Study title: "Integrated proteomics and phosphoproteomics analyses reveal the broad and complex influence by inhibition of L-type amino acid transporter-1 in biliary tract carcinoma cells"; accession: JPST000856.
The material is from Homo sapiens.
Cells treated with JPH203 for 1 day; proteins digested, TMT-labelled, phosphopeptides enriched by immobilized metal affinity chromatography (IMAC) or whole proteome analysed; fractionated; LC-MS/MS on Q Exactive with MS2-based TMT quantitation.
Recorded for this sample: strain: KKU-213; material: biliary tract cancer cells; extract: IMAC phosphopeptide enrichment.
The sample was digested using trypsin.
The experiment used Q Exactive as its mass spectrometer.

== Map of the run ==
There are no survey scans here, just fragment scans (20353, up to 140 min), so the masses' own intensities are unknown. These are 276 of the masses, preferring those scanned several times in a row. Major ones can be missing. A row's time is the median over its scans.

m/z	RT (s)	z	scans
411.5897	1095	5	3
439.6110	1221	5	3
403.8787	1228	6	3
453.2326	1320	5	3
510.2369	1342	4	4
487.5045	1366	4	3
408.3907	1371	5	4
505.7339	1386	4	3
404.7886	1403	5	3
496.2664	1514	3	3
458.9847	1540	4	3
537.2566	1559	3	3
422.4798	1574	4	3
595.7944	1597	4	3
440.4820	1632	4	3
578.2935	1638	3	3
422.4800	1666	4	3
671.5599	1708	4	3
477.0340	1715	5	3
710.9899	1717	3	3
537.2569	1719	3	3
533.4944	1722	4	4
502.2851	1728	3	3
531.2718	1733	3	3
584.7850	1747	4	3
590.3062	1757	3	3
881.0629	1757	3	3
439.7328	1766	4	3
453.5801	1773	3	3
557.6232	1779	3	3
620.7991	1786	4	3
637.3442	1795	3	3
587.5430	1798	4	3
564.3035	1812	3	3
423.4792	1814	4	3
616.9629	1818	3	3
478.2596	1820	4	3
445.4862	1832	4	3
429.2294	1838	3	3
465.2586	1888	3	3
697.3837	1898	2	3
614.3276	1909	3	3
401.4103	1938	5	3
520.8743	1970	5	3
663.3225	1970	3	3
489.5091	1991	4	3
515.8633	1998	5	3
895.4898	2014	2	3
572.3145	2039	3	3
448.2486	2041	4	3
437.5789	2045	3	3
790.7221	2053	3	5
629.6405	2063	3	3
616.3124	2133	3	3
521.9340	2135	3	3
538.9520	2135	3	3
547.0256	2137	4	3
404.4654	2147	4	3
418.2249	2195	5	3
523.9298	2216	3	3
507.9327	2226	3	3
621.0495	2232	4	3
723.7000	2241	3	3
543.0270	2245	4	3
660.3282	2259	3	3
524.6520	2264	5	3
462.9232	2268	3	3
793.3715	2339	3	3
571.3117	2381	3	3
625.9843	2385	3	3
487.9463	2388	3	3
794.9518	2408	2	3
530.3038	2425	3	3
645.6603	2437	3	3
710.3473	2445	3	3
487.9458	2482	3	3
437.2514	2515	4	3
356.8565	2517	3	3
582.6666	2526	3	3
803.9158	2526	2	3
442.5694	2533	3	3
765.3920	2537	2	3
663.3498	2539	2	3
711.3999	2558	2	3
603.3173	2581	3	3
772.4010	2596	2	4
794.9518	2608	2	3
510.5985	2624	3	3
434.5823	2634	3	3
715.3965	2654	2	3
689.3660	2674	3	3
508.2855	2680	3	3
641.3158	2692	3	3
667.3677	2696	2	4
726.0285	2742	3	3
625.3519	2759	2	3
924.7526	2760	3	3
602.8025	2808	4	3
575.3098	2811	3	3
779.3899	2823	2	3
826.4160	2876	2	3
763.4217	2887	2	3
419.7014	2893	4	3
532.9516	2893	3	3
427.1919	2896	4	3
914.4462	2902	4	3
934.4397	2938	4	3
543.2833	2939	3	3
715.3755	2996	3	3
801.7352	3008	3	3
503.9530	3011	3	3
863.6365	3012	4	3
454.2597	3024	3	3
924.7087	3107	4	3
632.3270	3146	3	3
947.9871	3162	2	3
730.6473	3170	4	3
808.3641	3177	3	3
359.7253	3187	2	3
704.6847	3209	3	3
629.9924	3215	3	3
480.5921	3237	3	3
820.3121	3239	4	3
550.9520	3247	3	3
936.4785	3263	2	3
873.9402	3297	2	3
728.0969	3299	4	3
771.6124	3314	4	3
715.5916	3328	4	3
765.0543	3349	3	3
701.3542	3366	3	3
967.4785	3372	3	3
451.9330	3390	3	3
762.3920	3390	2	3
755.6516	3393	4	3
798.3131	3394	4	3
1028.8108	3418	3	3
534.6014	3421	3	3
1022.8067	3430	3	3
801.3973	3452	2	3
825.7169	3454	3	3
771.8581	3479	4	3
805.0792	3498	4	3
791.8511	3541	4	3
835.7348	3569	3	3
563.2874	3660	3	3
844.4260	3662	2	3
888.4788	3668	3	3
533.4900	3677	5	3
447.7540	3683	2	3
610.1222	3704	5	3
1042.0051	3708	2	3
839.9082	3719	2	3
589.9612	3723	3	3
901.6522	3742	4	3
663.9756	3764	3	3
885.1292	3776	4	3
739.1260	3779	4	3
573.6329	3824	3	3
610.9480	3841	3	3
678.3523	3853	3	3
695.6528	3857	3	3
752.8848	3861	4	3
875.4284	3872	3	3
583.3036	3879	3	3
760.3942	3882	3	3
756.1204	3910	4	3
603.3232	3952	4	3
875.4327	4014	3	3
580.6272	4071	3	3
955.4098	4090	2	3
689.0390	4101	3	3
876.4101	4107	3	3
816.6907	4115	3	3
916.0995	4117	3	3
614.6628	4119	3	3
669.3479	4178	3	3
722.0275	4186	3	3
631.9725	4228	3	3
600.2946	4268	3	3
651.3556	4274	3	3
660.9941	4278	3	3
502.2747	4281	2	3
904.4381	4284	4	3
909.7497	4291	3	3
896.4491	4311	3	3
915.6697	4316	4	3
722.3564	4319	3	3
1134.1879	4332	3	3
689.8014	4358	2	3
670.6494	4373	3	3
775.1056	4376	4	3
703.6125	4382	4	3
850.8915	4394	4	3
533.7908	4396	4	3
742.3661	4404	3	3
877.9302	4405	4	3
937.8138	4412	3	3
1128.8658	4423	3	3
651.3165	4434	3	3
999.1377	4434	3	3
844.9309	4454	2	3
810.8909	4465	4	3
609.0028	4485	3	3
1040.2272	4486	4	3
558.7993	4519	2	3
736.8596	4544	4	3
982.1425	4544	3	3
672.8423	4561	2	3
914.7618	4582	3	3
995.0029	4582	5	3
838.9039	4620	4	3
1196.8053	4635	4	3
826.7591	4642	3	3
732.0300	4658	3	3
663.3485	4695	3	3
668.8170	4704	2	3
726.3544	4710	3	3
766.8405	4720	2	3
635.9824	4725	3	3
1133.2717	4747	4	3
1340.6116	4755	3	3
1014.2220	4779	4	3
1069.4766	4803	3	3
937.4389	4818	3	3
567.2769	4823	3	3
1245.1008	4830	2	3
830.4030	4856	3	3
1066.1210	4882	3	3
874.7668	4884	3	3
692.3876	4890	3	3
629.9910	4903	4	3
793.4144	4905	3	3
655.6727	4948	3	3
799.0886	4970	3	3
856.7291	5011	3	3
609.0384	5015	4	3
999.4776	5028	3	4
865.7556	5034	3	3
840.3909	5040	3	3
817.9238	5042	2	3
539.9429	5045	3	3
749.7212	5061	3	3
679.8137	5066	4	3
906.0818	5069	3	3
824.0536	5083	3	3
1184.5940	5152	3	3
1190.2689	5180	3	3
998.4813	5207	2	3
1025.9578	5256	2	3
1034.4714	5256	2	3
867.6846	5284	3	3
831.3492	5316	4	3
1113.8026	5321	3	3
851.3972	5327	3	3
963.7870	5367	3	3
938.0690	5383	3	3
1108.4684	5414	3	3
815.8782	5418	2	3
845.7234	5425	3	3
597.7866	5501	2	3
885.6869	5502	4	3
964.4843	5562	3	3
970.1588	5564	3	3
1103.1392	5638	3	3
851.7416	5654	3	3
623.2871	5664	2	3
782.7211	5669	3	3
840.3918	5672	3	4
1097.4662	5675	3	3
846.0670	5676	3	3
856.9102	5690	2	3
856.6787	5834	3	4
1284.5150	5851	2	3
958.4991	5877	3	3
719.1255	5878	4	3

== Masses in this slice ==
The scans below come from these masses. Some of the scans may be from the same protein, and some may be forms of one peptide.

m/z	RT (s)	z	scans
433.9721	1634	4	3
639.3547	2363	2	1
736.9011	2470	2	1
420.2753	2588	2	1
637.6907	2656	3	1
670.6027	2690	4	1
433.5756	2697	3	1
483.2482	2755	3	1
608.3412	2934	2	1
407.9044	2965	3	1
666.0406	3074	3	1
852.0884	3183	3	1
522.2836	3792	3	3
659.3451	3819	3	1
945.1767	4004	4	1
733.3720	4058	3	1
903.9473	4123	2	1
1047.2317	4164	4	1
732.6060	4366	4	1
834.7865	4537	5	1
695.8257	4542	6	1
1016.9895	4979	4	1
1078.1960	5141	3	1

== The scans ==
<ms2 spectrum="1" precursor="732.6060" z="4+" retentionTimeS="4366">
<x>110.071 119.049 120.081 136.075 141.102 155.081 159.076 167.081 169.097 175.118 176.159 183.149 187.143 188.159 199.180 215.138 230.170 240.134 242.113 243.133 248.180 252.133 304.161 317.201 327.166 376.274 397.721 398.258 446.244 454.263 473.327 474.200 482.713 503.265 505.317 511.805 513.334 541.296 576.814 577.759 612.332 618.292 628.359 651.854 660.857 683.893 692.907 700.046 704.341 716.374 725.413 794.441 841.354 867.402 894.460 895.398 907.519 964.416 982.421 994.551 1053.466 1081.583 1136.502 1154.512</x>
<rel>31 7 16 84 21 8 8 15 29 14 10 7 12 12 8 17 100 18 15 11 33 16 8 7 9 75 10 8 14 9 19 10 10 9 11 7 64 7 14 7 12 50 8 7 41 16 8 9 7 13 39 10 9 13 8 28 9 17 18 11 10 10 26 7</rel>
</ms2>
Top candidate: (tmt)-SEGDNYSATLLEPAASSLS(ph)PDHK(tmt)
Estimated confidence: 0.99
Close rivals: nothing close
Protein: PALM2-AKAP2 fusion protein (PALM2AKAP2, Q9Y2D5)
Labelled peaks:
- 110.071: Imm-H
- 136.075: Imm-Y
- 141.102: internal PA-CO
- 159.076: internal SA
- 169.097: internal PA
- 187.143: internal TL-CO
- 215.138: internal TL
- 230.170: tag ion
- 240.134: internal PAA
- 243.133: internal LE
- 317.201: b1
- 327.166: internal PAAS
- 376.274: y1
- 397.721: y5-H3PO4^2
- 446.244: b2
- 454.263: y6-H3PO4^2
- 503.265: b3
- 513.334: y2
- 541.296: y8-H3PO4^2
- 576.814: y9-H3PO4^2
- 612.332: y10-H3PO4^2
- 618.292: b4
- 628.359: y3
- 660.857: y11-H3PO4^2
- 725.413: y4
- 794.441: y5-H3PO4
- 867.402: a6
- 895.398: b6
- 907.519: y6-H3PO4
- 964.416: b7-H2O
- 982.421: b7
- 994.551: y7-H3PO4
- 1053.466: b8
- 1081.583: y8-H3PO4
- 1136.502: b9-H2O
- 1154.512: b9

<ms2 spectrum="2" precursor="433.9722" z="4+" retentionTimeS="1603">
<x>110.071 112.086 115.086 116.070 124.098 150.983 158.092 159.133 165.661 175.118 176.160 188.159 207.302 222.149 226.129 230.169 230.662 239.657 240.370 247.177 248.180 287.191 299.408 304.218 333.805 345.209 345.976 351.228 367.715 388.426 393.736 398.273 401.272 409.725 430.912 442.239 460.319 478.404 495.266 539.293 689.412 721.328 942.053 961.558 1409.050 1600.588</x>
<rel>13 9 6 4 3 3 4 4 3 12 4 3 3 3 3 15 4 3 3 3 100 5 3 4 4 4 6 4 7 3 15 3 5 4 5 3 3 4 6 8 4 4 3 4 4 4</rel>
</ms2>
Top candidate: none found

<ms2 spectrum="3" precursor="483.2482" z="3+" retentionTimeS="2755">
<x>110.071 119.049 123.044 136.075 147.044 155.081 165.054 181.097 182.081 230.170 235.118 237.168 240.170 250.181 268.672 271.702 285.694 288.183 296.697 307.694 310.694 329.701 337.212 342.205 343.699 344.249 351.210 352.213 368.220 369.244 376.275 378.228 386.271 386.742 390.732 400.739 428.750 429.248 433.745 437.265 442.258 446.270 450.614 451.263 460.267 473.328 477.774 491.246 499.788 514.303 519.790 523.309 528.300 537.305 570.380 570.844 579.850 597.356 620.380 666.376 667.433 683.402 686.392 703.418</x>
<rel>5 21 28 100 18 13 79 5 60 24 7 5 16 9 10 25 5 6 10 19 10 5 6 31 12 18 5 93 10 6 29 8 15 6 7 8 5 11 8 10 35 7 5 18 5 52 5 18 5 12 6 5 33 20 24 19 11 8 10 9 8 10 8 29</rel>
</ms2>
Top candidate: not identified

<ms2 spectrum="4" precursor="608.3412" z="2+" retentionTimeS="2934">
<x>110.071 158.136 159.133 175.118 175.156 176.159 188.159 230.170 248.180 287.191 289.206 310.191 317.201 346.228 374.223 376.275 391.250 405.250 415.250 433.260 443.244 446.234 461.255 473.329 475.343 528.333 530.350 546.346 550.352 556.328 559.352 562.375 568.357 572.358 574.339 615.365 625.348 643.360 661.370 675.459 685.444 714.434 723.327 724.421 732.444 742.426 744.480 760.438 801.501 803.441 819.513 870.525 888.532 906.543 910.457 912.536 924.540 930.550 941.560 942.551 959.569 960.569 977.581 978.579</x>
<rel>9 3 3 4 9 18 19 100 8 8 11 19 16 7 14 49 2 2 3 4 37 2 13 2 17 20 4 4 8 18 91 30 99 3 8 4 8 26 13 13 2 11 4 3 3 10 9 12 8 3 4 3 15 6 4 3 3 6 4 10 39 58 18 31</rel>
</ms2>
Top candidate: (tmt)-SGS(ph)ISVK(tmt)
Estimated confidence: 0.98
Close rivals: nothing close
Protein: Arginine/serine-rich protein PNISR (PNISR, Q8TF01)
Labelled peaks:
- 230.170: tag ion
- 289.206: a1
- 317.201: b1
- 346.228: a2
- 374.223: b2
- 376.275: y1
- 443.244: b3-H3PO4
- 475.343: y2
- 556.328: b4-H3PO4
- 559.352: parent-H3PO4^2
- 562.375: y3
- 643.360: b5-H3PO4
- 675.459: y4
- 723.327: b5-H2O
- 742.426: b6-H3PO4
- 744.480: y5-H3PO4
- 801.501: y6-H3PO4

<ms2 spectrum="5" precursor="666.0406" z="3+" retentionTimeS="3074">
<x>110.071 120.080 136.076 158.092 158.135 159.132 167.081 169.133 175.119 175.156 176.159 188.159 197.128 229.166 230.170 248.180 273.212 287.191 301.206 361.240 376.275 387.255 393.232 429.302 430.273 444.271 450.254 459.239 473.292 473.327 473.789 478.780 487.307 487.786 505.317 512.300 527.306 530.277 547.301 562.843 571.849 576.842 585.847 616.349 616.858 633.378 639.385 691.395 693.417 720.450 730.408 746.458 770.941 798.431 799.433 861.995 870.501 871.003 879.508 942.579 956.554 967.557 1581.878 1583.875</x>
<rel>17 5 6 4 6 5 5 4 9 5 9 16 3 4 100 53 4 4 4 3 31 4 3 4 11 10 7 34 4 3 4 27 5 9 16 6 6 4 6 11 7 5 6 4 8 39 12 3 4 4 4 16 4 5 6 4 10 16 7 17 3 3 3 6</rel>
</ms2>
Top candidate: (tmt)-GGDAK(tmt)S(ph)PVLQEK(tmt)
Estimated confidence: 0.99
Close rivals: nothing close
Protein: Zinc finger protein 316 (ZNF316, A6NFI3)
Labelled peaks:
- 230.170: tag ion
- 287.191: b1
- 376.275: y1
- 444.271: b5^2
- 459.239: b3
- 478.780: b6-H3PO4^2
- 487.307: y2-H2O
- 505.317: y2
- 527.306: b7-H3PO4^2
- 530.277: b4
- 576.842: b8-H3PO4^2
- 616.349: y3-NH3
- 633.378: y3
- 720.450: y9-H3PO4^2
- 746.458: y4
- 870.501: b5-NH3
- 942.579: y6
- 956.554: b6-H3PO4

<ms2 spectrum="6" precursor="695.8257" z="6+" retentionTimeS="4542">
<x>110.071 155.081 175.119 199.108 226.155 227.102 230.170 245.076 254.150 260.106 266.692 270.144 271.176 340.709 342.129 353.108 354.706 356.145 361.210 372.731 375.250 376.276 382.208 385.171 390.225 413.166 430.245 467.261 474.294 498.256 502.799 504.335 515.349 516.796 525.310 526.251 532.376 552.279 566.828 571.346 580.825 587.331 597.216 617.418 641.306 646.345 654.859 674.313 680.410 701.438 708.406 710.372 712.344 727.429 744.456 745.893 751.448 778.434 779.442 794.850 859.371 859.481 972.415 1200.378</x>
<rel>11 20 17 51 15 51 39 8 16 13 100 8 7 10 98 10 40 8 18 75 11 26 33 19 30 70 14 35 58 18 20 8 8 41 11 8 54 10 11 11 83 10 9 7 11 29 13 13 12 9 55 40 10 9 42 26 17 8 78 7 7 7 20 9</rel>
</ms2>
Top candidate: (tmt)-MLPHAPGVQMQAIPEDAIPEES(ph)GDEDEDDPDK(tmt)R
Estimated confidence: 0.99
Close rivals: nothing close
Protein: Histone deacetylase 1 (HDAC1, Q13547)
Labelled peaks:
- 110.071: Imm-H
- 155.081: internal PG
- 175.119: y1
- 199.108: internal PE-CO
- 227.102: internal PE
- 230.170: tag ion
- 245.076: internal ED
- 254.150: internal PGV
- 260.106: internal QM
- 266.692: y2^2
- 342.129: internal PED
- 354.706: b4^2
- 356.145: internal PEE
- 361.210: b1
- 372.731: y4^2
- 382.208: internal PGVQ
- 390.225: b5^2
- 413.166: internal PEDA
- 430.245: y5^2
- 467.261: b7^2
- 474.294: b2
- 515.349: y2-NH3
- 516.796: b8^2
- 526.251: internal PEDAI
- 532.376: y2
- 552.279: y7^2
- 571.346: b3
- 580.825: b9^2
- 641.306: internal PGVQMQ
- 646.345: b10^2
- 674.313: y9^2
- 680.410: a4
- 708.406: b4
- 710.372: b11^2
- 727.429: y4-NH3
- 744.456: y4
- 745.893: b12^2
- 751.448: a5
- 779.442: b5
- 794.850: y12-H3PO4^2
- 859.371: y13-H3PO4^2
- 859.481: y5
- 972.415: y15-H3PO4^2

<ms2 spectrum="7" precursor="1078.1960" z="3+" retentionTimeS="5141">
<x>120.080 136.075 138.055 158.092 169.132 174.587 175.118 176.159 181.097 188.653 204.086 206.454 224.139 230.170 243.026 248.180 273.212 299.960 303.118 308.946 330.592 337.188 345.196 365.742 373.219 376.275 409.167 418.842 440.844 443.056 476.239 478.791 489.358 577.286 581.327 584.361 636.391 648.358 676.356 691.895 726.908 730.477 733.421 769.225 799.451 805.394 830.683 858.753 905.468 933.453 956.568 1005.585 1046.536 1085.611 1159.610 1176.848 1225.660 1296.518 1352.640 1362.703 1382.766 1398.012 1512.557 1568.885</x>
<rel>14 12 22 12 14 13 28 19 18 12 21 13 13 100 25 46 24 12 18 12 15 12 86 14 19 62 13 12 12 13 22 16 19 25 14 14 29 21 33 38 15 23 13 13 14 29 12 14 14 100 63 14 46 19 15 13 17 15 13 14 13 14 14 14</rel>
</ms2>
Top candidate: (tmt)-N(deam)MT(ph)VEQLLT(ph)GSPTSPTVEPEK(tmt)PTR at M+1
Estimated confidence: 0.55
Close rivals: anything else, 0.45
Protein: (E3-independent) E2 ubiquitin-conjugating enzyme (UBE2O, Q9C0C9), if the peptide is right
Labelled peaks:
- 158.092: y1-NH3
- 175.118: y1
- 230.170: tag ion
- 345.196: b1
- 365.742: y4^2
- 373.219: y3
- 476.239: b2
- 478.791: y6^2
- 584.361: internal PEK(tmt)
- 691.895: y10^2
- 726.908: y11-NH3^2
- 730.477: y4
- 956.568: y6
- 1085.611: y7
- 1382.766: y10

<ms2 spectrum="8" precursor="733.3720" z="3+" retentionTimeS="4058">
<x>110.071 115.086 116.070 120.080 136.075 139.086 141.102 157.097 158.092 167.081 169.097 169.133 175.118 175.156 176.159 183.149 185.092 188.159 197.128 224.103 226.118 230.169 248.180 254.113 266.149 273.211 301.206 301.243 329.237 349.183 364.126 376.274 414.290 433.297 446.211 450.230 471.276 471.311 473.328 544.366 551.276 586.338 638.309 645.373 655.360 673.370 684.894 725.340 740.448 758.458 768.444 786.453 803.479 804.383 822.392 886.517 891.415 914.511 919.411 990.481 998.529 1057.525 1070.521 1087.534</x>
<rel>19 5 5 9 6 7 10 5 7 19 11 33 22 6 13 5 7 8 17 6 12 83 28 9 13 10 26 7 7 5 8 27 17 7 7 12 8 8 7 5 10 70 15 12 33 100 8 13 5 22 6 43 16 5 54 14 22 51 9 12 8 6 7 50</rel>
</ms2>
Top candidate: (tmt)-ALGDSLQVPVS(ph)PSSTTSSR
Estimated confidence: 0.99
Close rivals: nothing close
Protein: PALM2-AKAP2 fusion protein (PALM2AKAP2, Q9Y2D5)
Labelled peaks:
- 157.097: internal PS-CO
- 158.092: y1-NH3
- 167.081: internal PS-H2O
- 169.133: internal VP-CO
- 175.118: y1
- 185.092: internal PS
- 197.128: internal VP
- 230.169: tag ion
- 273.211: a1
- 301.206: b1
- 349.183: y3
- 364.126: internal PVS(ph)
- 414.290: b2
- 446.211: y9-H3PO4^2
- 450.230: y4
- 471.311: b3
- 551.276: y5
- 586.338: b4
- 638.309: y6
- 645.373: a5
- 655.360: b5-H2O
- 673.370: b5
- 725.340: y7
- 758.458: a6
- 768.444: b6-H2O
- 786.453: b6
- 804.383: y8-H2O
- 822.392: y8
- 886.517: a7
- 891.415: y9-H3PO4
- 914.511: b7
- 990.481: y10-H3PO4
- 1087.534: y11-H3PO4

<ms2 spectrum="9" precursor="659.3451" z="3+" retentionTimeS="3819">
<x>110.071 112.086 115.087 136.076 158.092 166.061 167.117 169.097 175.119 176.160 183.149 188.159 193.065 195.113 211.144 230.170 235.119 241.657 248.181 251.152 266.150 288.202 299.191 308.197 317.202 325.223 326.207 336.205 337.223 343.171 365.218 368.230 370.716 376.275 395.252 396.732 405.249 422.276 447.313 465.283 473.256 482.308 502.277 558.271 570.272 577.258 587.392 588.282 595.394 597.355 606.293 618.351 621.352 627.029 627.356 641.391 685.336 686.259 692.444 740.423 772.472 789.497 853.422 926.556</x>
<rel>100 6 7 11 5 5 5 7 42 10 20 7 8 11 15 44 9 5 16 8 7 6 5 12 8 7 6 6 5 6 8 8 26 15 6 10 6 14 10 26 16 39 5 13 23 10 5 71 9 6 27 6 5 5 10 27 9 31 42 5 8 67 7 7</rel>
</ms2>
Top candidate: (tmt)-SSS(ph)DPPAVHPPLPPLR
Estimated confidence: 0.65
Close rivals: (tmt)-SS(ph)SDPPAVHPPLPPLR, 0.30
These differ only in where the modification sits.
Protein: Arf-GAP with SH3 domain, ANK repeat and PH domain-containing protein 2 (ASAP2, O43150)
Labelled peaks (best match):
- 110.071: Imm-H
- 112.086: Imm-R-NH3
- 158.092: y1-NH3
- 167.117: internal PP-CO
- 169.097: internal PA
- 175.119: y1
- 183.149: internal PL-CO
- 195.113: internal PP
- 211.144: internal PL
- 230.170: tag ion
- 235.119: internal HP
- 241.657: y4^2
- 266.150: internal PPA
- 288.202: y2
- 308.197: internal PPL
- 317.202: b1
- 365.218: internal PPAV
- 368.230: y3-NH3
- 395.252: y7^2
- 405.249: internal PPLP
- 465.283: y4-NH3
- 473.256: b3-H3PO4
- 482.308: y4
- 502.277: internal PPAVH
- 588.282: b4-H3PO4
- 595.394: y5
- 597.355: y11^2
- 685.336: b5-H3PO4
- 686.259: b4
- 692.444: y6
- 772.472: y7-NH3
- 789.497: y7
- 853.422: b7-H3PO4
- 926.556: y8

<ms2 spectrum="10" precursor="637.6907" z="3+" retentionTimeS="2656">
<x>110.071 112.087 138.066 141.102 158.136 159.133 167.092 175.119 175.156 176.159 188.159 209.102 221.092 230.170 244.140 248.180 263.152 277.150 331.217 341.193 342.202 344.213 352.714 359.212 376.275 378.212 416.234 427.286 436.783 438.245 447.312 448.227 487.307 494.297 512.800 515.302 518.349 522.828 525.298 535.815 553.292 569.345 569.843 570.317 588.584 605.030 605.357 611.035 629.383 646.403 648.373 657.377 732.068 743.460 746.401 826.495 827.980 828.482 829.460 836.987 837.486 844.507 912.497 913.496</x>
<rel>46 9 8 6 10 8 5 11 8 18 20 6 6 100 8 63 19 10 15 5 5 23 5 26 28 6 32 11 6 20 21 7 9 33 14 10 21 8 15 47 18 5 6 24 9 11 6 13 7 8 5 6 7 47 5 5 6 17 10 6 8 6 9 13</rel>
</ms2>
Top candidate: (tmt)-EGVK(tmt)DT(ph)PQAAK(tmt)
Estimated confidence: 0.99
Close rivals: nothing close
Protein: Zinc finger CCCH domain-containing protein 8 (ZC3H8, Q8N5P1)
Labelled peaks:
- 230.170: tag ion
- 331.217: a1
- 359.212: b1
- 376.275: y1
- 416.234: b2
- 436.783: b4^2
- 447.312: y2
- 487.307: a3
- 494.297: b5^2
- 515.302: b3
- 518.349: y3
- 535.815: b6-H3PO4^2
- 605.030: parent-H3PO4^3
- 629.383: y4-NH3
- 646.403: y4
- 648.373: b8-H3PO4^2
- 743.460: y5
- 826.495: y6-H3PO4

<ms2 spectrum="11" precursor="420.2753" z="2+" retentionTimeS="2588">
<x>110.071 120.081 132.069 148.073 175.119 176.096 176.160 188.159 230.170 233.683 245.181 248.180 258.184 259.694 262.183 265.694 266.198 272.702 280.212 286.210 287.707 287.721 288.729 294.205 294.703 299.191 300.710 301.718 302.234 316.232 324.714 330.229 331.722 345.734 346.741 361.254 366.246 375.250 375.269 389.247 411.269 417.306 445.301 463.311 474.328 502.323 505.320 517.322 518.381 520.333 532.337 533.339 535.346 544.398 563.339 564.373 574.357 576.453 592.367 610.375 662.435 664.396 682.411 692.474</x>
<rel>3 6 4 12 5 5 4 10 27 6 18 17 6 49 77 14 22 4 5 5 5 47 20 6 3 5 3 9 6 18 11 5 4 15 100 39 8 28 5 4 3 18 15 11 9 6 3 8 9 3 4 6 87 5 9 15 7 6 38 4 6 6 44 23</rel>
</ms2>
Top candidate: unidentified

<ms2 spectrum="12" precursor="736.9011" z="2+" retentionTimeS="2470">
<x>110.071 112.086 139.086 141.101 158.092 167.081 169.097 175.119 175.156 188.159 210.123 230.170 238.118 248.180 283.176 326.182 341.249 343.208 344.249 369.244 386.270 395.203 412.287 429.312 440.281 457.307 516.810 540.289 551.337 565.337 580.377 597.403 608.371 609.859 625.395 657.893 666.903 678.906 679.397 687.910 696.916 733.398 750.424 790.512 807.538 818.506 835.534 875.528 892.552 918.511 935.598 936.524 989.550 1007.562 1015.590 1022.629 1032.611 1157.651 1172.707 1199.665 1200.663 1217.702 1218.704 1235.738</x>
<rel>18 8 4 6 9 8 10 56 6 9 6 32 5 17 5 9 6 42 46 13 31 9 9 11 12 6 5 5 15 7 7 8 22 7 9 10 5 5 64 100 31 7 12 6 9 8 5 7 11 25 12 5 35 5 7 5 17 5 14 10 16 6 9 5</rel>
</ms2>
Top candidate: (tmt)-RAPAPLGAS(ph)PAR
Estimated confidence: 0.99
Close rivals: nothing close
Protein: Zinc finger protein ZXDC (ZXDC, Q2QGD7)
Labelled peaks:
- 112.086: Imm-R-NH3
- 141.101: internal AP-CO
- 158.092: y1-NH3
- 169.097: internal AP
- 175.119: y1
- 230.170: tag ion
- 326.182: y3-NH3
- 343.208: y3
- 386.270: b1
- 429.312: a2
- 440.281: b2-NH3
- 457.307: b2
- 516.810: b9-H3PO4^2
- 540.289: y6-H3PO4
- 565.337: b10-H3PO4^2
- 597.403: a4
- 608.371: b4-NH3
- 625.395: b4
- 687.910: parent-H3PO4^2
- 750.424: y8-H3PO4
- 807.538: a6
- 818.506: b6-NH3
- 835.534: b6
- 875.528: b7-NH3
- 892.552: b7
- 918.511: y10-H3PO4
- 989.550: y11-H3PO4
- 1032.611: b9-H3PO4

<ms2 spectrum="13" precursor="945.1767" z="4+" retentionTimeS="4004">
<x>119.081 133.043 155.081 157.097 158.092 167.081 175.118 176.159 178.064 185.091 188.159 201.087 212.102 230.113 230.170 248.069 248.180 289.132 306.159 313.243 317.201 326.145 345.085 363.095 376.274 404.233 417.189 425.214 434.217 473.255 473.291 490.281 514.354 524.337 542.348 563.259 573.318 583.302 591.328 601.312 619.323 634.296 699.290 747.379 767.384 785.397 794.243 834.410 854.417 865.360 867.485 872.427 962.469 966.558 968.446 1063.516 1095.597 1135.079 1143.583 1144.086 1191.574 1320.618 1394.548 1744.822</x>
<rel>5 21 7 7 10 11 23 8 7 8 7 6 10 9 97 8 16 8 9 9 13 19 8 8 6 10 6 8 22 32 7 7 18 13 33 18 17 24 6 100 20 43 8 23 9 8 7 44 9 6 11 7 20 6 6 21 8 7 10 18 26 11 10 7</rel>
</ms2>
Top candidate: (tmt)-SSS(ph)QPSSC(cam)C(cam)SDPSK(tmt)PGGNVEGATQSLAEQMR
Estimated confidence: 0.75
Close rivals: (tmt)-SSSQPS(ph)SC(cam)C(cam)SDPSK(tmt)PGGNVEGATQSLAEQMR, 0.15
These differ only in where the modification sits.
Protein: Sequestosome-1 (SQSTM1, Q13501)
Labelled peaks (best match):
- 133.043: Imm-C(cam)
- 155.081: internal PG
- 157.097: internal PS-CO
- 158.092: y1-NH3
- 167.081: internal PS-H2O
- 175.118: y1
- 185.091: internal PS
- 201.087: internal AE
- 212.102: internal PGG
- 230.113: internal TQ
- 230.170: tag ion
- 248.069: internal SC(cam)
- 289.132: y2-NH3
- 306.159: y2
- 317.201: b1
- 326.145: internal PGGN
- 345.085: internal C(cam)SD-H2O
- 363.095: internal C(cam)SD
- 404.233: b2
- 417.189: y3-NH3
- 425.214: internal PGGNV
- 434.217: y3
- 473.255: b3-H3PO4
- 524.337: internal PSK(tmt)-H2O
- 542.348: internal PSK(tmt)
- 563.259: y4
- 601.312: b4-H3PO4
- 634.296: y5
- 699.290: b4
- 747.379: y6
- 785.397: b6-H3PO4
- 834.410: y7
- 865.360: b6-H2O
- 872.427: b7-H3PO4
- 962.469: y8
- 968.446: b14-H3PO4^2
- 1063.516: y9
- 1135.079: y20-NH3^2
- 1143.583: y20^2
- 1144.086: y20^2 isotope
- 1191.574: y11
- 1320.618: y12
- 1394.548: b11-H3PO4
- 1744.822: y17

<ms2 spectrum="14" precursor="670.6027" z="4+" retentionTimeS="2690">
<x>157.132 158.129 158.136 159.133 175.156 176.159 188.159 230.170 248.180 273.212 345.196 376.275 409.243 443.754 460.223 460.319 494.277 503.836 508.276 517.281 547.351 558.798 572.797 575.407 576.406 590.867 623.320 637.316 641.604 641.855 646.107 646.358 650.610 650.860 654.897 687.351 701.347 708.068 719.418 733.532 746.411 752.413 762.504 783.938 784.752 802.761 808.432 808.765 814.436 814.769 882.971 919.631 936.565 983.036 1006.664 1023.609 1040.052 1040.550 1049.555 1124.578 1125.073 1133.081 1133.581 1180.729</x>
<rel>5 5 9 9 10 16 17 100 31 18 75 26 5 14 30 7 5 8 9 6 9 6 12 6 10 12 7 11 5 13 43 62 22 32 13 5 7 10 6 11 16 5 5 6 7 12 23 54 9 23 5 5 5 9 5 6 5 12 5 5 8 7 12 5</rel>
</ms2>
Top candidate: none found

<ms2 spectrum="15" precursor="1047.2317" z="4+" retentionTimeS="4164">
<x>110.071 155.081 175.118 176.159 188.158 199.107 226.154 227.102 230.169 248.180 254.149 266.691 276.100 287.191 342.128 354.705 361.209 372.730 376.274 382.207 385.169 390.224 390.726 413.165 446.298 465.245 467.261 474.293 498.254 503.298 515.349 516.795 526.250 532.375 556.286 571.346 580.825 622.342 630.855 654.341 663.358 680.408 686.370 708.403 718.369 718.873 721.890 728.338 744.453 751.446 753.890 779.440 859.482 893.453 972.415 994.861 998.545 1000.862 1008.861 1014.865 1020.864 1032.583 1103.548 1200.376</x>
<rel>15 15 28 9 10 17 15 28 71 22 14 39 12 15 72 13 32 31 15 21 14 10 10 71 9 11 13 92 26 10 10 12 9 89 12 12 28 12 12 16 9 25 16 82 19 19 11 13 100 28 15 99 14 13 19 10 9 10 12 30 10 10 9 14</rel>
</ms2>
Against scan 6, this peptide measures about 15.99 Da heavier. Shared peaks include scan 6's b8^2, b9^2, y1, y2, y2^2, y4, y4^2 and y5. Moved by the same mass, divided by the ion's charge: scan 6's b10^2 to 654.341, b11^2 to 718.369, b12^2 to 753.890.
Top candidate: (tmt)-MLPHAPGVQM(ox)QAIPEDAIPEES(ph)GDEDEDDPDK(tmt)R
Estimated confidence: 0.99
Close rivals: nothing close
Protein: Histone deacetylase 1 (HDAC1, Q13547)
Labelled peaks:
- 110.071: Imm-H
- 155.081: internal PG
- 175.118: y1
- 199.107: internal PE-CO
- 227.102: internal PE
- 230.169: tag ion
- 254.149: internal PGV
- 266.691: y2^2
- 276.100: internal QM(ox)
- 342.128: internal PED
- 354.705: b4^2
- 361.209: b1
- 372.730: y4^2
- 382.207: internal PGVQ
- 390.224: b5^2
- 413.165: internal PEDA
- 446.298: a2
- 467.261: b7^2
- 474.293: b2
- 515.349: y2-NH3
- 516.795: b8^2
- 526.250: internal PEDAI
- 532.375: y2
- 571.346: b3
- 580.825: b9^2
- 654.341: b10^2
- 680.408: a4
- 708.403: b4
- 718.369: b11^2
- 718.873: b11^2 isotope
- 744.453: y4
- 751.446: a5
- 753.890: b12^2
- 779.440: b5
- 859.482: y5
- 972.415: y15-H3PO4^2
- 1032.583: b8
- 1103.548: y7

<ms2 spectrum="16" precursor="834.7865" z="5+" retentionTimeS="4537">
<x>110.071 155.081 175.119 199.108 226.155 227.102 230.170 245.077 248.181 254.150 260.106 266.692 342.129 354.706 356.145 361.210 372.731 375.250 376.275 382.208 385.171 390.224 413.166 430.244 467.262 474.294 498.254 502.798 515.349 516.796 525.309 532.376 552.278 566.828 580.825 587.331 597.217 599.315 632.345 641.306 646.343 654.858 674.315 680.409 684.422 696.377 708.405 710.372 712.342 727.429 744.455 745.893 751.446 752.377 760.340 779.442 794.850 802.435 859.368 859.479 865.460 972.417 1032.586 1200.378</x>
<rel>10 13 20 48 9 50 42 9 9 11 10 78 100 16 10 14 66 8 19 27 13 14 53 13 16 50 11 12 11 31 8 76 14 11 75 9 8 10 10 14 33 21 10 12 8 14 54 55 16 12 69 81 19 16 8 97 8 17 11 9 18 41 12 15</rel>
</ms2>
Same neutral mass as scan 6, in a different charge state and at about the same time. The peaks in common include scan 6's y2, y2^2, y4, y4^2, y5, y5^2, y7^2 and y9^2.
Top candidate: (tmt)-MLPHAPGVQMQAIPEDAIPEES(ph)GDEDEDDPDK(tmt)R
Estimated confidence: 0.99
Close rivals: nothing close
Protein: Histone deacetylase 1 (HDAC1, Q13547)
Labelled peaks:
- 110.071: Imm-H
- 155.081: internal PG
- 175.119: y1
- 199.108: internal PE-CO
- 227.102: internal PE
- 230.170: tag ion
- 245.077: internal ED
- 254.150: internal PGV
- 260.106: internal QM
- 266.692: y2^2
- 342.129: internal PED
- 354.706: b4^2
- 356.145: internal PEE
- 361.210: b1
- 372.731: y4^2
- 382.208: internal PGVQ
- 390.224: b5^2
- 413.166: internal PEDA
- 430.244: y5^2
- 467.262: b7^2
- 474.294: b2
- 515.349: y2-NH3
- 516.796: b8^2
- 532.376: y2
- 552.278: y7^2
- 580.825: b9^2
- 641.306: internal PGVQMQ
- 646.343: b10^2
- 674.315: y9^2
- 680.409: a4
- 708.405: b4
- 710.372: b11^2
- 727.429: y4-NH3
- 744.455: y4
- 745.893: b12^2
- 751.446: a5
- 760.340: y11^2
- 779.442: b5
- 794.850: y12-H3PO4^2
- 802.435: b13^2
- 859.368: y13-H3PO4^2
- 859.479: y5
- 972.417: y15-H3PO4^2
- 1032.586: b8

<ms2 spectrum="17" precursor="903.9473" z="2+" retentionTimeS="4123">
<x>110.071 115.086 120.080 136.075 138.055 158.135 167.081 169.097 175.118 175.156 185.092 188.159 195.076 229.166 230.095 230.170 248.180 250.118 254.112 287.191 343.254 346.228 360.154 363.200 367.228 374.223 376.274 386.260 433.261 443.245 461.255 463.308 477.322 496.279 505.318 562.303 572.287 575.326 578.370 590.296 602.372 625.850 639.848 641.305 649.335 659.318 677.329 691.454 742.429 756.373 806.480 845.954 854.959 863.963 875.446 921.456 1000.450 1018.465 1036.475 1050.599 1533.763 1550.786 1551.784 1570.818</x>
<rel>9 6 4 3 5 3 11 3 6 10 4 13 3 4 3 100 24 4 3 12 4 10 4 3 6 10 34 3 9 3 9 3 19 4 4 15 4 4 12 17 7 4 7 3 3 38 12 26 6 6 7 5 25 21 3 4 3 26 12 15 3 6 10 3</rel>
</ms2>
Top candidate: (tmt)-GSSES(ph)PFDLTTK(tmt)
Estimated confidence: 0.99
Close rivals: nothing close
Protein: Histone-lysine N-methyltransferase MECOM (MECOM, Q03112)
Labelled peaks:
- 120.080: Imm-F
- 230.170: tag ion
- 287.191: b1
- 346.228: a2
- 360.154: internal PFD
- 374.223: b2
- 376.274: y1
- 433.261: a3
- 443.245: b3-H2O
- 461.255: b3
- 477.322: y2
- 562.303: a4
- 572.287: b4-H2O
- 578.370: y3
- 590.296: b4
- 659.318: b5-H3PO4
- 691.454: y4
- 756.373: b6-H3PO4
- 806.480: y5
- 854.959: parent-H3PO4^2
- 1018.465: b8-H3PO4
- 1050.599: y7

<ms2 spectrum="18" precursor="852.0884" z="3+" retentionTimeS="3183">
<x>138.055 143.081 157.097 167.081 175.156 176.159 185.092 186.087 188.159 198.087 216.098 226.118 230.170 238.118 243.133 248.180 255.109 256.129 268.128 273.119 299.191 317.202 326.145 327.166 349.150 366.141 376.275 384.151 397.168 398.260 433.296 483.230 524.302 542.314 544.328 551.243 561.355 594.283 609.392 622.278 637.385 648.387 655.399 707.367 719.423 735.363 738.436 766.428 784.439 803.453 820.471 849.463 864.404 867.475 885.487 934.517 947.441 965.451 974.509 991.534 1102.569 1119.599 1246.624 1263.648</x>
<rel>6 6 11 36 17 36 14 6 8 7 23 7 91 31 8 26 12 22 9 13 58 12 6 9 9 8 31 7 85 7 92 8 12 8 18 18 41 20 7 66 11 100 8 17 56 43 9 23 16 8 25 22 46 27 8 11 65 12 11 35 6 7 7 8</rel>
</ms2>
Top candidate: (tmt)-S(ph)PGALETPSAAGSQGNTASQGK(tmt)
Estimated confidence: 0.99
Close rivals: nothing close
Protein: PALM2-AKAP2 fusion protein (PALM2AKAP2, Q9Y2D5)
Labelled peaks:
- 143.081: internal AA
- 157.097: internal PS-CO
- 167.081: internal PS-H2O
- 185.092: internal PS
- 186.087: internal QG
- 198.087: internal SQ-H2O
- 216.098: internal SQ
- 226.118: internal PGA
- 230.170: tag ion
- 238.118: internal PSA-H2O
- 243.133: internal LE
- 255.109: internal GSQ-H2O
- 256.129: internal PSA
- 273.119: internal GSQ
- 327.166: internal PSAA
- 376.275: y1
- 397.168: b1
- 433.296: y2
- 524.302: b4-H3PO4
- 544.328: y3-NH3
- 551.243: b3
- 561.355: y3
- 594.283: a4
- 622.278: b4
- 637.385: b5-H3PO4
- 648.387: y4
- 707.367: a5
- 719.423: y5
- 735.363: b5
- 766.428: b6-H3PO4
- 820.471: y6
- 864.404: b6
- 867.475: b7-H3PO4
- 934.517: y7
- 947.441: b7-H2O
- 965.451: b7
- 974.509: y8-NH3
- 991.534: y8
- 1102.569: y9-NH3
- 1119.599: y9
- 1246.624: y11-NH3
- 1263.648: y11

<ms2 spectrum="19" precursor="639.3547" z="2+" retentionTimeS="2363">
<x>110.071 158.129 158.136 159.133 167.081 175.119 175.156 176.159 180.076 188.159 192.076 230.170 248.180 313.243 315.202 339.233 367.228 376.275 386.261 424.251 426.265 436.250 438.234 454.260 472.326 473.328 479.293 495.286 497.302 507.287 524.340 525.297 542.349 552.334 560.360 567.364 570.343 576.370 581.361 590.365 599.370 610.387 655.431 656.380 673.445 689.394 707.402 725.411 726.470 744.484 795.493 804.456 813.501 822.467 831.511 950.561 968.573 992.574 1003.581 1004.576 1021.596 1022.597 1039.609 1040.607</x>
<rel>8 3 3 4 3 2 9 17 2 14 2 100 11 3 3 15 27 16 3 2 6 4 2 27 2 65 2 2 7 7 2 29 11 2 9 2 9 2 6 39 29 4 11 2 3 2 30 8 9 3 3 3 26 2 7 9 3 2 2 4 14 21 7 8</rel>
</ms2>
Top candidate: (tmt)-HSAIS(ph)PK(tmt)
Estimated confidence: 0.98
Close rivals: nothing close
Protein: Zinc finger CCCH domain-containing protein 8 (ZC3H8, Q8N5P1)
Labelled peaks:
- 110.071: Imm-H
- 230.170: tag ion
- 339.233: a1
- 367.228: b1
- 376.275: y1
- 426.265: a2
- 436.250: b2-H2O
- 454.260: b2
- 473.328: y2
- 497.302: a3
- 507.287: b3-H2O
- 525.297: b3
- 542.349: y3-H3PO4
- 590.365: parent-H3PO4^2
- 655.431: y4-H3PO4
- 707.402: b5-H3PO4
- 726.470: y5-H3PO4
- 804.456: b6-H3PO4
- 813.501: y6-H3PO4

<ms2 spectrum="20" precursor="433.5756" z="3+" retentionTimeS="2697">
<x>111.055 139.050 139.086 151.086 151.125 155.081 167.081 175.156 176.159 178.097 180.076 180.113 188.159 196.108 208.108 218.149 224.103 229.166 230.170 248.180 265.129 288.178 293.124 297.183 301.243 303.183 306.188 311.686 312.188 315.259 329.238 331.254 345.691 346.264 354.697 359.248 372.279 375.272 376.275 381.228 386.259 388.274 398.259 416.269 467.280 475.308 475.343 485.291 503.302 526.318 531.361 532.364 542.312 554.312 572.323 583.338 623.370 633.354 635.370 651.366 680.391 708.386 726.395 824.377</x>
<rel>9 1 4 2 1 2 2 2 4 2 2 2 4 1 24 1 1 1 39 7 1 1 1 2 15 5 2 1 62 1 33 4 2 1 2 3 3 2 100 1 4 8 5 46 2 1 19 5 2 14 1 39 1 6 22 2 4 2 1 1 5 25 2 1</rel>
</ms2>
Top candidate: (tmt)-VSSS(ph)PGVK(tmt)
Estimated confidence: 0.98
Close rivals: nothing close
Protein: ETS-related transcription factor Elf-1 (ELF1, P32519)
Labelled peaks:
- 155.081: internal PG
- 230.170: tag ion
- 301.243: a1
- 329.238: b1
- 359.248: y1-NH3
- 376.275: y1
- 388.274: a2
- 398.259: b2-H2O
- 416.269: b2
- 475.308: a3
- 475.343: y2
- 485.291: b3-H2O
- 503.302: b3
- 532.364: y3
- 572.323: b4-H3PO4
- 726.395: b6-H3PO4
- 824.377: b6

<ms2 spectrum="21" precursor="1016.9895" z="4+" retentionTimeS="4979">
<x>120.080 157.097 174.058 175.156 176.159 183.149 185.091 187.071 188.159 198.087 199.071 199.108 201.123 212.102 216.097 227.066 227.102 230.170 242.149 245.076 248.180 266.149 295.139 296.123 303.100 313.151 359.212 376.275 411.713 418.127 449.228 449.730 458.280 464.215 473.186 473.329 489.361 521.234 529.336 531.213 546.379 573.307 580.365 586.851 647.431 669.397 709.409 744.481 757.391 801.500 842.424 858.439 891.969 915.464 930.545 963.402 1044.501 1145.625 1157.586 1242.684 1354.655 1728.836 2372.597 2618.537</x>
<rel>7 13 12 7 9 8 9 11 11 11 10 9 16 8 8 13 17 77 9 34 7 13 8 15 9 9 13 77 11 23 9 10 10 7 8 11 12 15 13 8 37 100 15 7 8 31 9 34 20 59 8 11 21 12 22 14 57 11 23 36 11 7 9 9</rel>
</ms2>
Top candidate: (tmt)-EVDPSTGELQS(ph)LQMPESEGPSSLDPSQEGPTGLK(tmt)
Estimated confidence: 0.50
Close rivals: (tmt)-EVDPSTGELQSLQMPES(ph)EGPSSLDPSQEGPTGLK(tmt), 0.20; (tmt)-EVDPSTGELQSLQMPESEGPS(ph)SLDPSQEGPTGLK(tmt), 0.15; (tmt)-EVDPSTGELQSLQMPESEGPSS(ph)LDPSQEGPTGLK(tmt), 0.15
These differ only in where the modification sits.
Protein: Sequestosome-1 (SQSTM1, Q13501)
Labelled peaks (best match):
- 157.097: internal PS-CO
- 185.091: internal PS
- 187.071: internal GE
- 198.087: internal SQ-H2O
- 199.108: internal PT
- 201.123: internal SL
- 216.097: internal SQ
- 227.102: internal PE
- 230.170: tag ion
- 242.149: internal LQ
- 295.139: internal PSQ-H2O
- 313.151: internal PSQ
- 359.212: b1
- 376.275: y1
- 458.280: b2
- 489.361: y2
- 546.379: y3
- 573.307: b3
- 647.431: y4
- 744.481: y5
- 757.391: b5
- 801.500: y6
- 858.439: b6
- 915.464: b7
- 930.545: y7
- 1044.501: b8
- 1145.625: y9
- 1157.586: b9
- 1242.684: y10
- 1354.655: b11-H3PO4

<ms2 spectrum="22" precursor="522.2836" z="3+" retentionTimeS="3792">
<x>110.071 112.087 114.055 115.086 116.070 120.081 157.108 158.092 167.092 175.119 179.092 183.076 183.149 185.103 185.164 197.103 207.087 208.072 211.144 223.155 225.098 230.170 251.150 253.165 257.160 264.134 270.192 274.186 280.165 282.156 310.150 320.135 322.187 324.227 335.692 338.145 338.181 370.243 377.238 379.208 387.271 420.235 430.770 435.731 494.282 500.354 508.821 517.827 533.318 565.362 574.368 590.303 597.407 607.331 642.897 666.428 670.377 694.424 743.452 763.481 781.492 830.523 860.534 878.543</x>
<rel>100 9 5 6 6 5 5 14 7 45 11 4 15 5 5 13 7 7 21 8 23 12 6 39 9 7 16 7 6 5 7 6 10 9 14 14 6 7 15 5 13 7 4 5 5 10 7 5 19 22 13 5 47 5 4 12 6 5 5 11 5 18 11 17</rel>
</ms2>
Top candidate: (ac)-ASHLRPPS(ph)PLLVR
Estimated confidence: 0.98
Close rivals: nothing close
Protein: E3 ubiquitin-protein ligase DTX3L (DTX3L, Q8TDB6)
Labelled peaks:
- 110.071: Imm-H
- 112.087: Imm-R-NH3
- 114.055: b1
- 157.108: y1-H2O
- 158.092: y1-NH3
- 175.119: y1
- 183.076: b2-H2O
- 183.149: internal PL-CO
- 197.103: internal SH-CO
- 207.087: internal SH-H2O
- 211.144: internal PL
- 223.155: internal HL-CO
- 225.098: internal SH
- 251.150: internal HL
- 257.160: y2-NH3
- 270.192: internal LR
- 274.186: y2
- 310.150: a3
- 320.135: b3-H2O
- 324.227: internal PLL
- 338.145: b3
- 338.181: internal SHL
- 370.243: y3-NH3
- 387.271: y3
- 430.770: y8-H3PO4^2
- 435.731: b8-H3PO4^2
- 494.282: internal SHLR
- 500.354: y4
- 508.821: y9-H3PO4^2
- 565.362: y10-H3PO4^2
- 590.303: b5-NH3
- 597.407: y5
- 607.331: b5
- 666.428: y6-H3PO4
- 763.481: y7-H3PO4
- 860.534: y8-H3PO4

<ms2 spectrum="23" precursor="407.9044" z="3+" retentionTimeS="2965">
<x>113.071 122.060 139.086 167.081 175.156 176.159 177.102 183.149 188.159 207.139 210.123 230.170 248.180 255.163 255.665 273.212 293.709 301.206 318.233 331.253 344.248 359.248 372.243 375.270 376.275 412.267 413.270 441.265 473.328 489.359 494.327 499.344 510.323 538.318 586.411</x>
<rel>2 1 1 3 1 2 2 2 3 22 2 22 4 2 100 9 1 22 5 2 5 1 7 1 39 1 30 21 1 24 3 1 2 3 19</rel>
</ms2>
Top candidate: (tmt)-AAS(ph)PPLK(tmt)
Estimated confidence: 0.99
Close rivals: nothing close
Protein: E3 ubiquitin-protein ligase DTX3L (DTX3L, Q8TDB6)
Labelled peaks:
- 230.170: tag ion
- 273.212: a1
- 293.709: y3^2
- 301.206: b1
- 344.248: a2
- 359.248: y1-NH3
- 372.243: b2
- 376.275: y1
- 412.267: y6-H3PO4^2
- 441.265: b3-H3PO4
- 489.359: y2
- 538.318: b4-H3PO4
- 586.411: y3

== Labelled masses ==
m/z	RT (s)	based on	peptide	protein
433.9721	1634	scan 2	unassigned	-
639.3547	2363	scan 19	(tmt)-HSAIS(ph)PK(tmt)	ZC3H8
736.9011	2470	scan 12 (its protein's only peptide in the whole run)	(tmt)-RAPAPLGAS(ph)PAR	ZXDC (rests on one peptide)
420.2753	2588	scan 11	unassigned	-
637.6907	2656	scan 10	(tmt)-EGVK(tmt)DT(ph)PQAAK(tmt)	ZC3H8
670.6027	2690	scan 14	unassigned	-
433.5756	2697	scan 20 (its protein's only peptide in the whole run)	(tmt)-VSSS(ph)PGVK(tmt)	ELF1 (rests on one peptide)
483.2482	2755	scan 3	unassigned	-
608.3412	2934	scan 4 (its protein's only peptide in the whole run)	(tmt)-SGS(ph)ISVK(tmt)	PNISR (rests on one peptide)
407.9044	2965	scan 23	(tmt)-AAS(ph)PPLK(tmt)	DTX3L
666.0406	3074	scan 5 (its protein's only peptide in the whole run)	(tmt)-GGDAK(tmt)S(ph)PVLQEK(tmt)	ZNF316 (rests on one peptide)
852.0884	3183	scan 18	(tmt)-S(ph)PGALETPSAAGSQGNTASQGK(tmt)	PALM2AKAP2
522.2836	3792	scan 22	(ac)-ASHLRPPS(ph)PLLVR	DTX3L
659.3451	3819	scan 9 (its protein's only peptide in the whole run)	(tmt)-SSS(ph)DPPAVHPPLPPLR (site uncertain)	ASAP2 (rests on one peptide)
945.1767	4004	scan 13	(tmt)-SSS(ph)QPSSC(cam)C(cam)SDPSK(tmt)PGGNVEGATQSLAEQMR (site uncertain)	SQSTM1
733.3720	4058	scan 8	(tmt)-ALGDSLQVPVS(ph)PSSTTSSR	PALM2AKAP2
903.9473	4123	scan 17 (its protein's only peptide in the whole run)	(tmt)-GSSES(ph)PFDLTTK(tmt)	MECOM (rests on one peptide)
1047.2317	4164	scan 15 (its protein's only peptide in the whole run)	(tmt)-MLPHAPGVQM(ox)QAIPEDAIPEES(ph)GDEDEDDPDK(tmt)R	HDAC1 (rests on one peptide)
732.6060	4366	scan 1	(tmt)-SEGDNYSATLLEPAASSLS(ph)PDHK(tmt)	PALM2AKAP2
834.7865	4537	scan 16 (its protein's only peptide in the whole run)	(tmt)-MLPHAPGVQMQAIPEDAIPEES(ph)GDEDEDDPDK(tmt)R	HDAC1 (rests on one peptide)
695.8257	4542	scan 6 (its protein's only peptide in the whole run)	(tmt)-MLPHAPGVQMQAIPEDAIPEES(ph)GDEDEDDPDK(tmt)R	HDAC1 (rests on one peptide)
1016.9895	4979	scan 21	(tmt)-EVDPSTGELQS(ph)LQMPESEGPSSLDPSQEGPTGLK(tmt) (site uncertain)	SQSTM1
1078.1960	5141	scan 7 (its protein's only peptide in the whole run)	(tmt)-N(deam)MT(ph)VEQLLT(ph)GSPTSPTVEPEK(tmt)PTR at M+1 (uncertain)	UBE2O, if the peptide is right (rests on one peptide)

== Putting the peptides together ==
- Scans 1, 8 and 18: 3 peptides of PALM2-AKAP2 fusion protein (PALM2AKAP2, Q9Y2D5). These scans cover residues 208-230, 373-391 and 624-645 of its 1103 residues.
- Scans 10 and 19: 2 peptides of Zinc finger CCCH domain-containing protein 8 (ZC3H8, Q8N5P1). These scans cover residues 55-61 and 116-126 of its 291 residues.
- Scans 13 and 21: 2 peptides of Sequestosome-1 (SQSTM1, Q13501). These scans cover residues 282-312 and 345-378 of its 440 residues.
- Scans 22 and 23: 2 peptides of E3 ubiquitin-protein ligase DTX3L (DTX3L, Q8TDB6). These scans cover residues 2-14 and 537-543 of its 740 residues.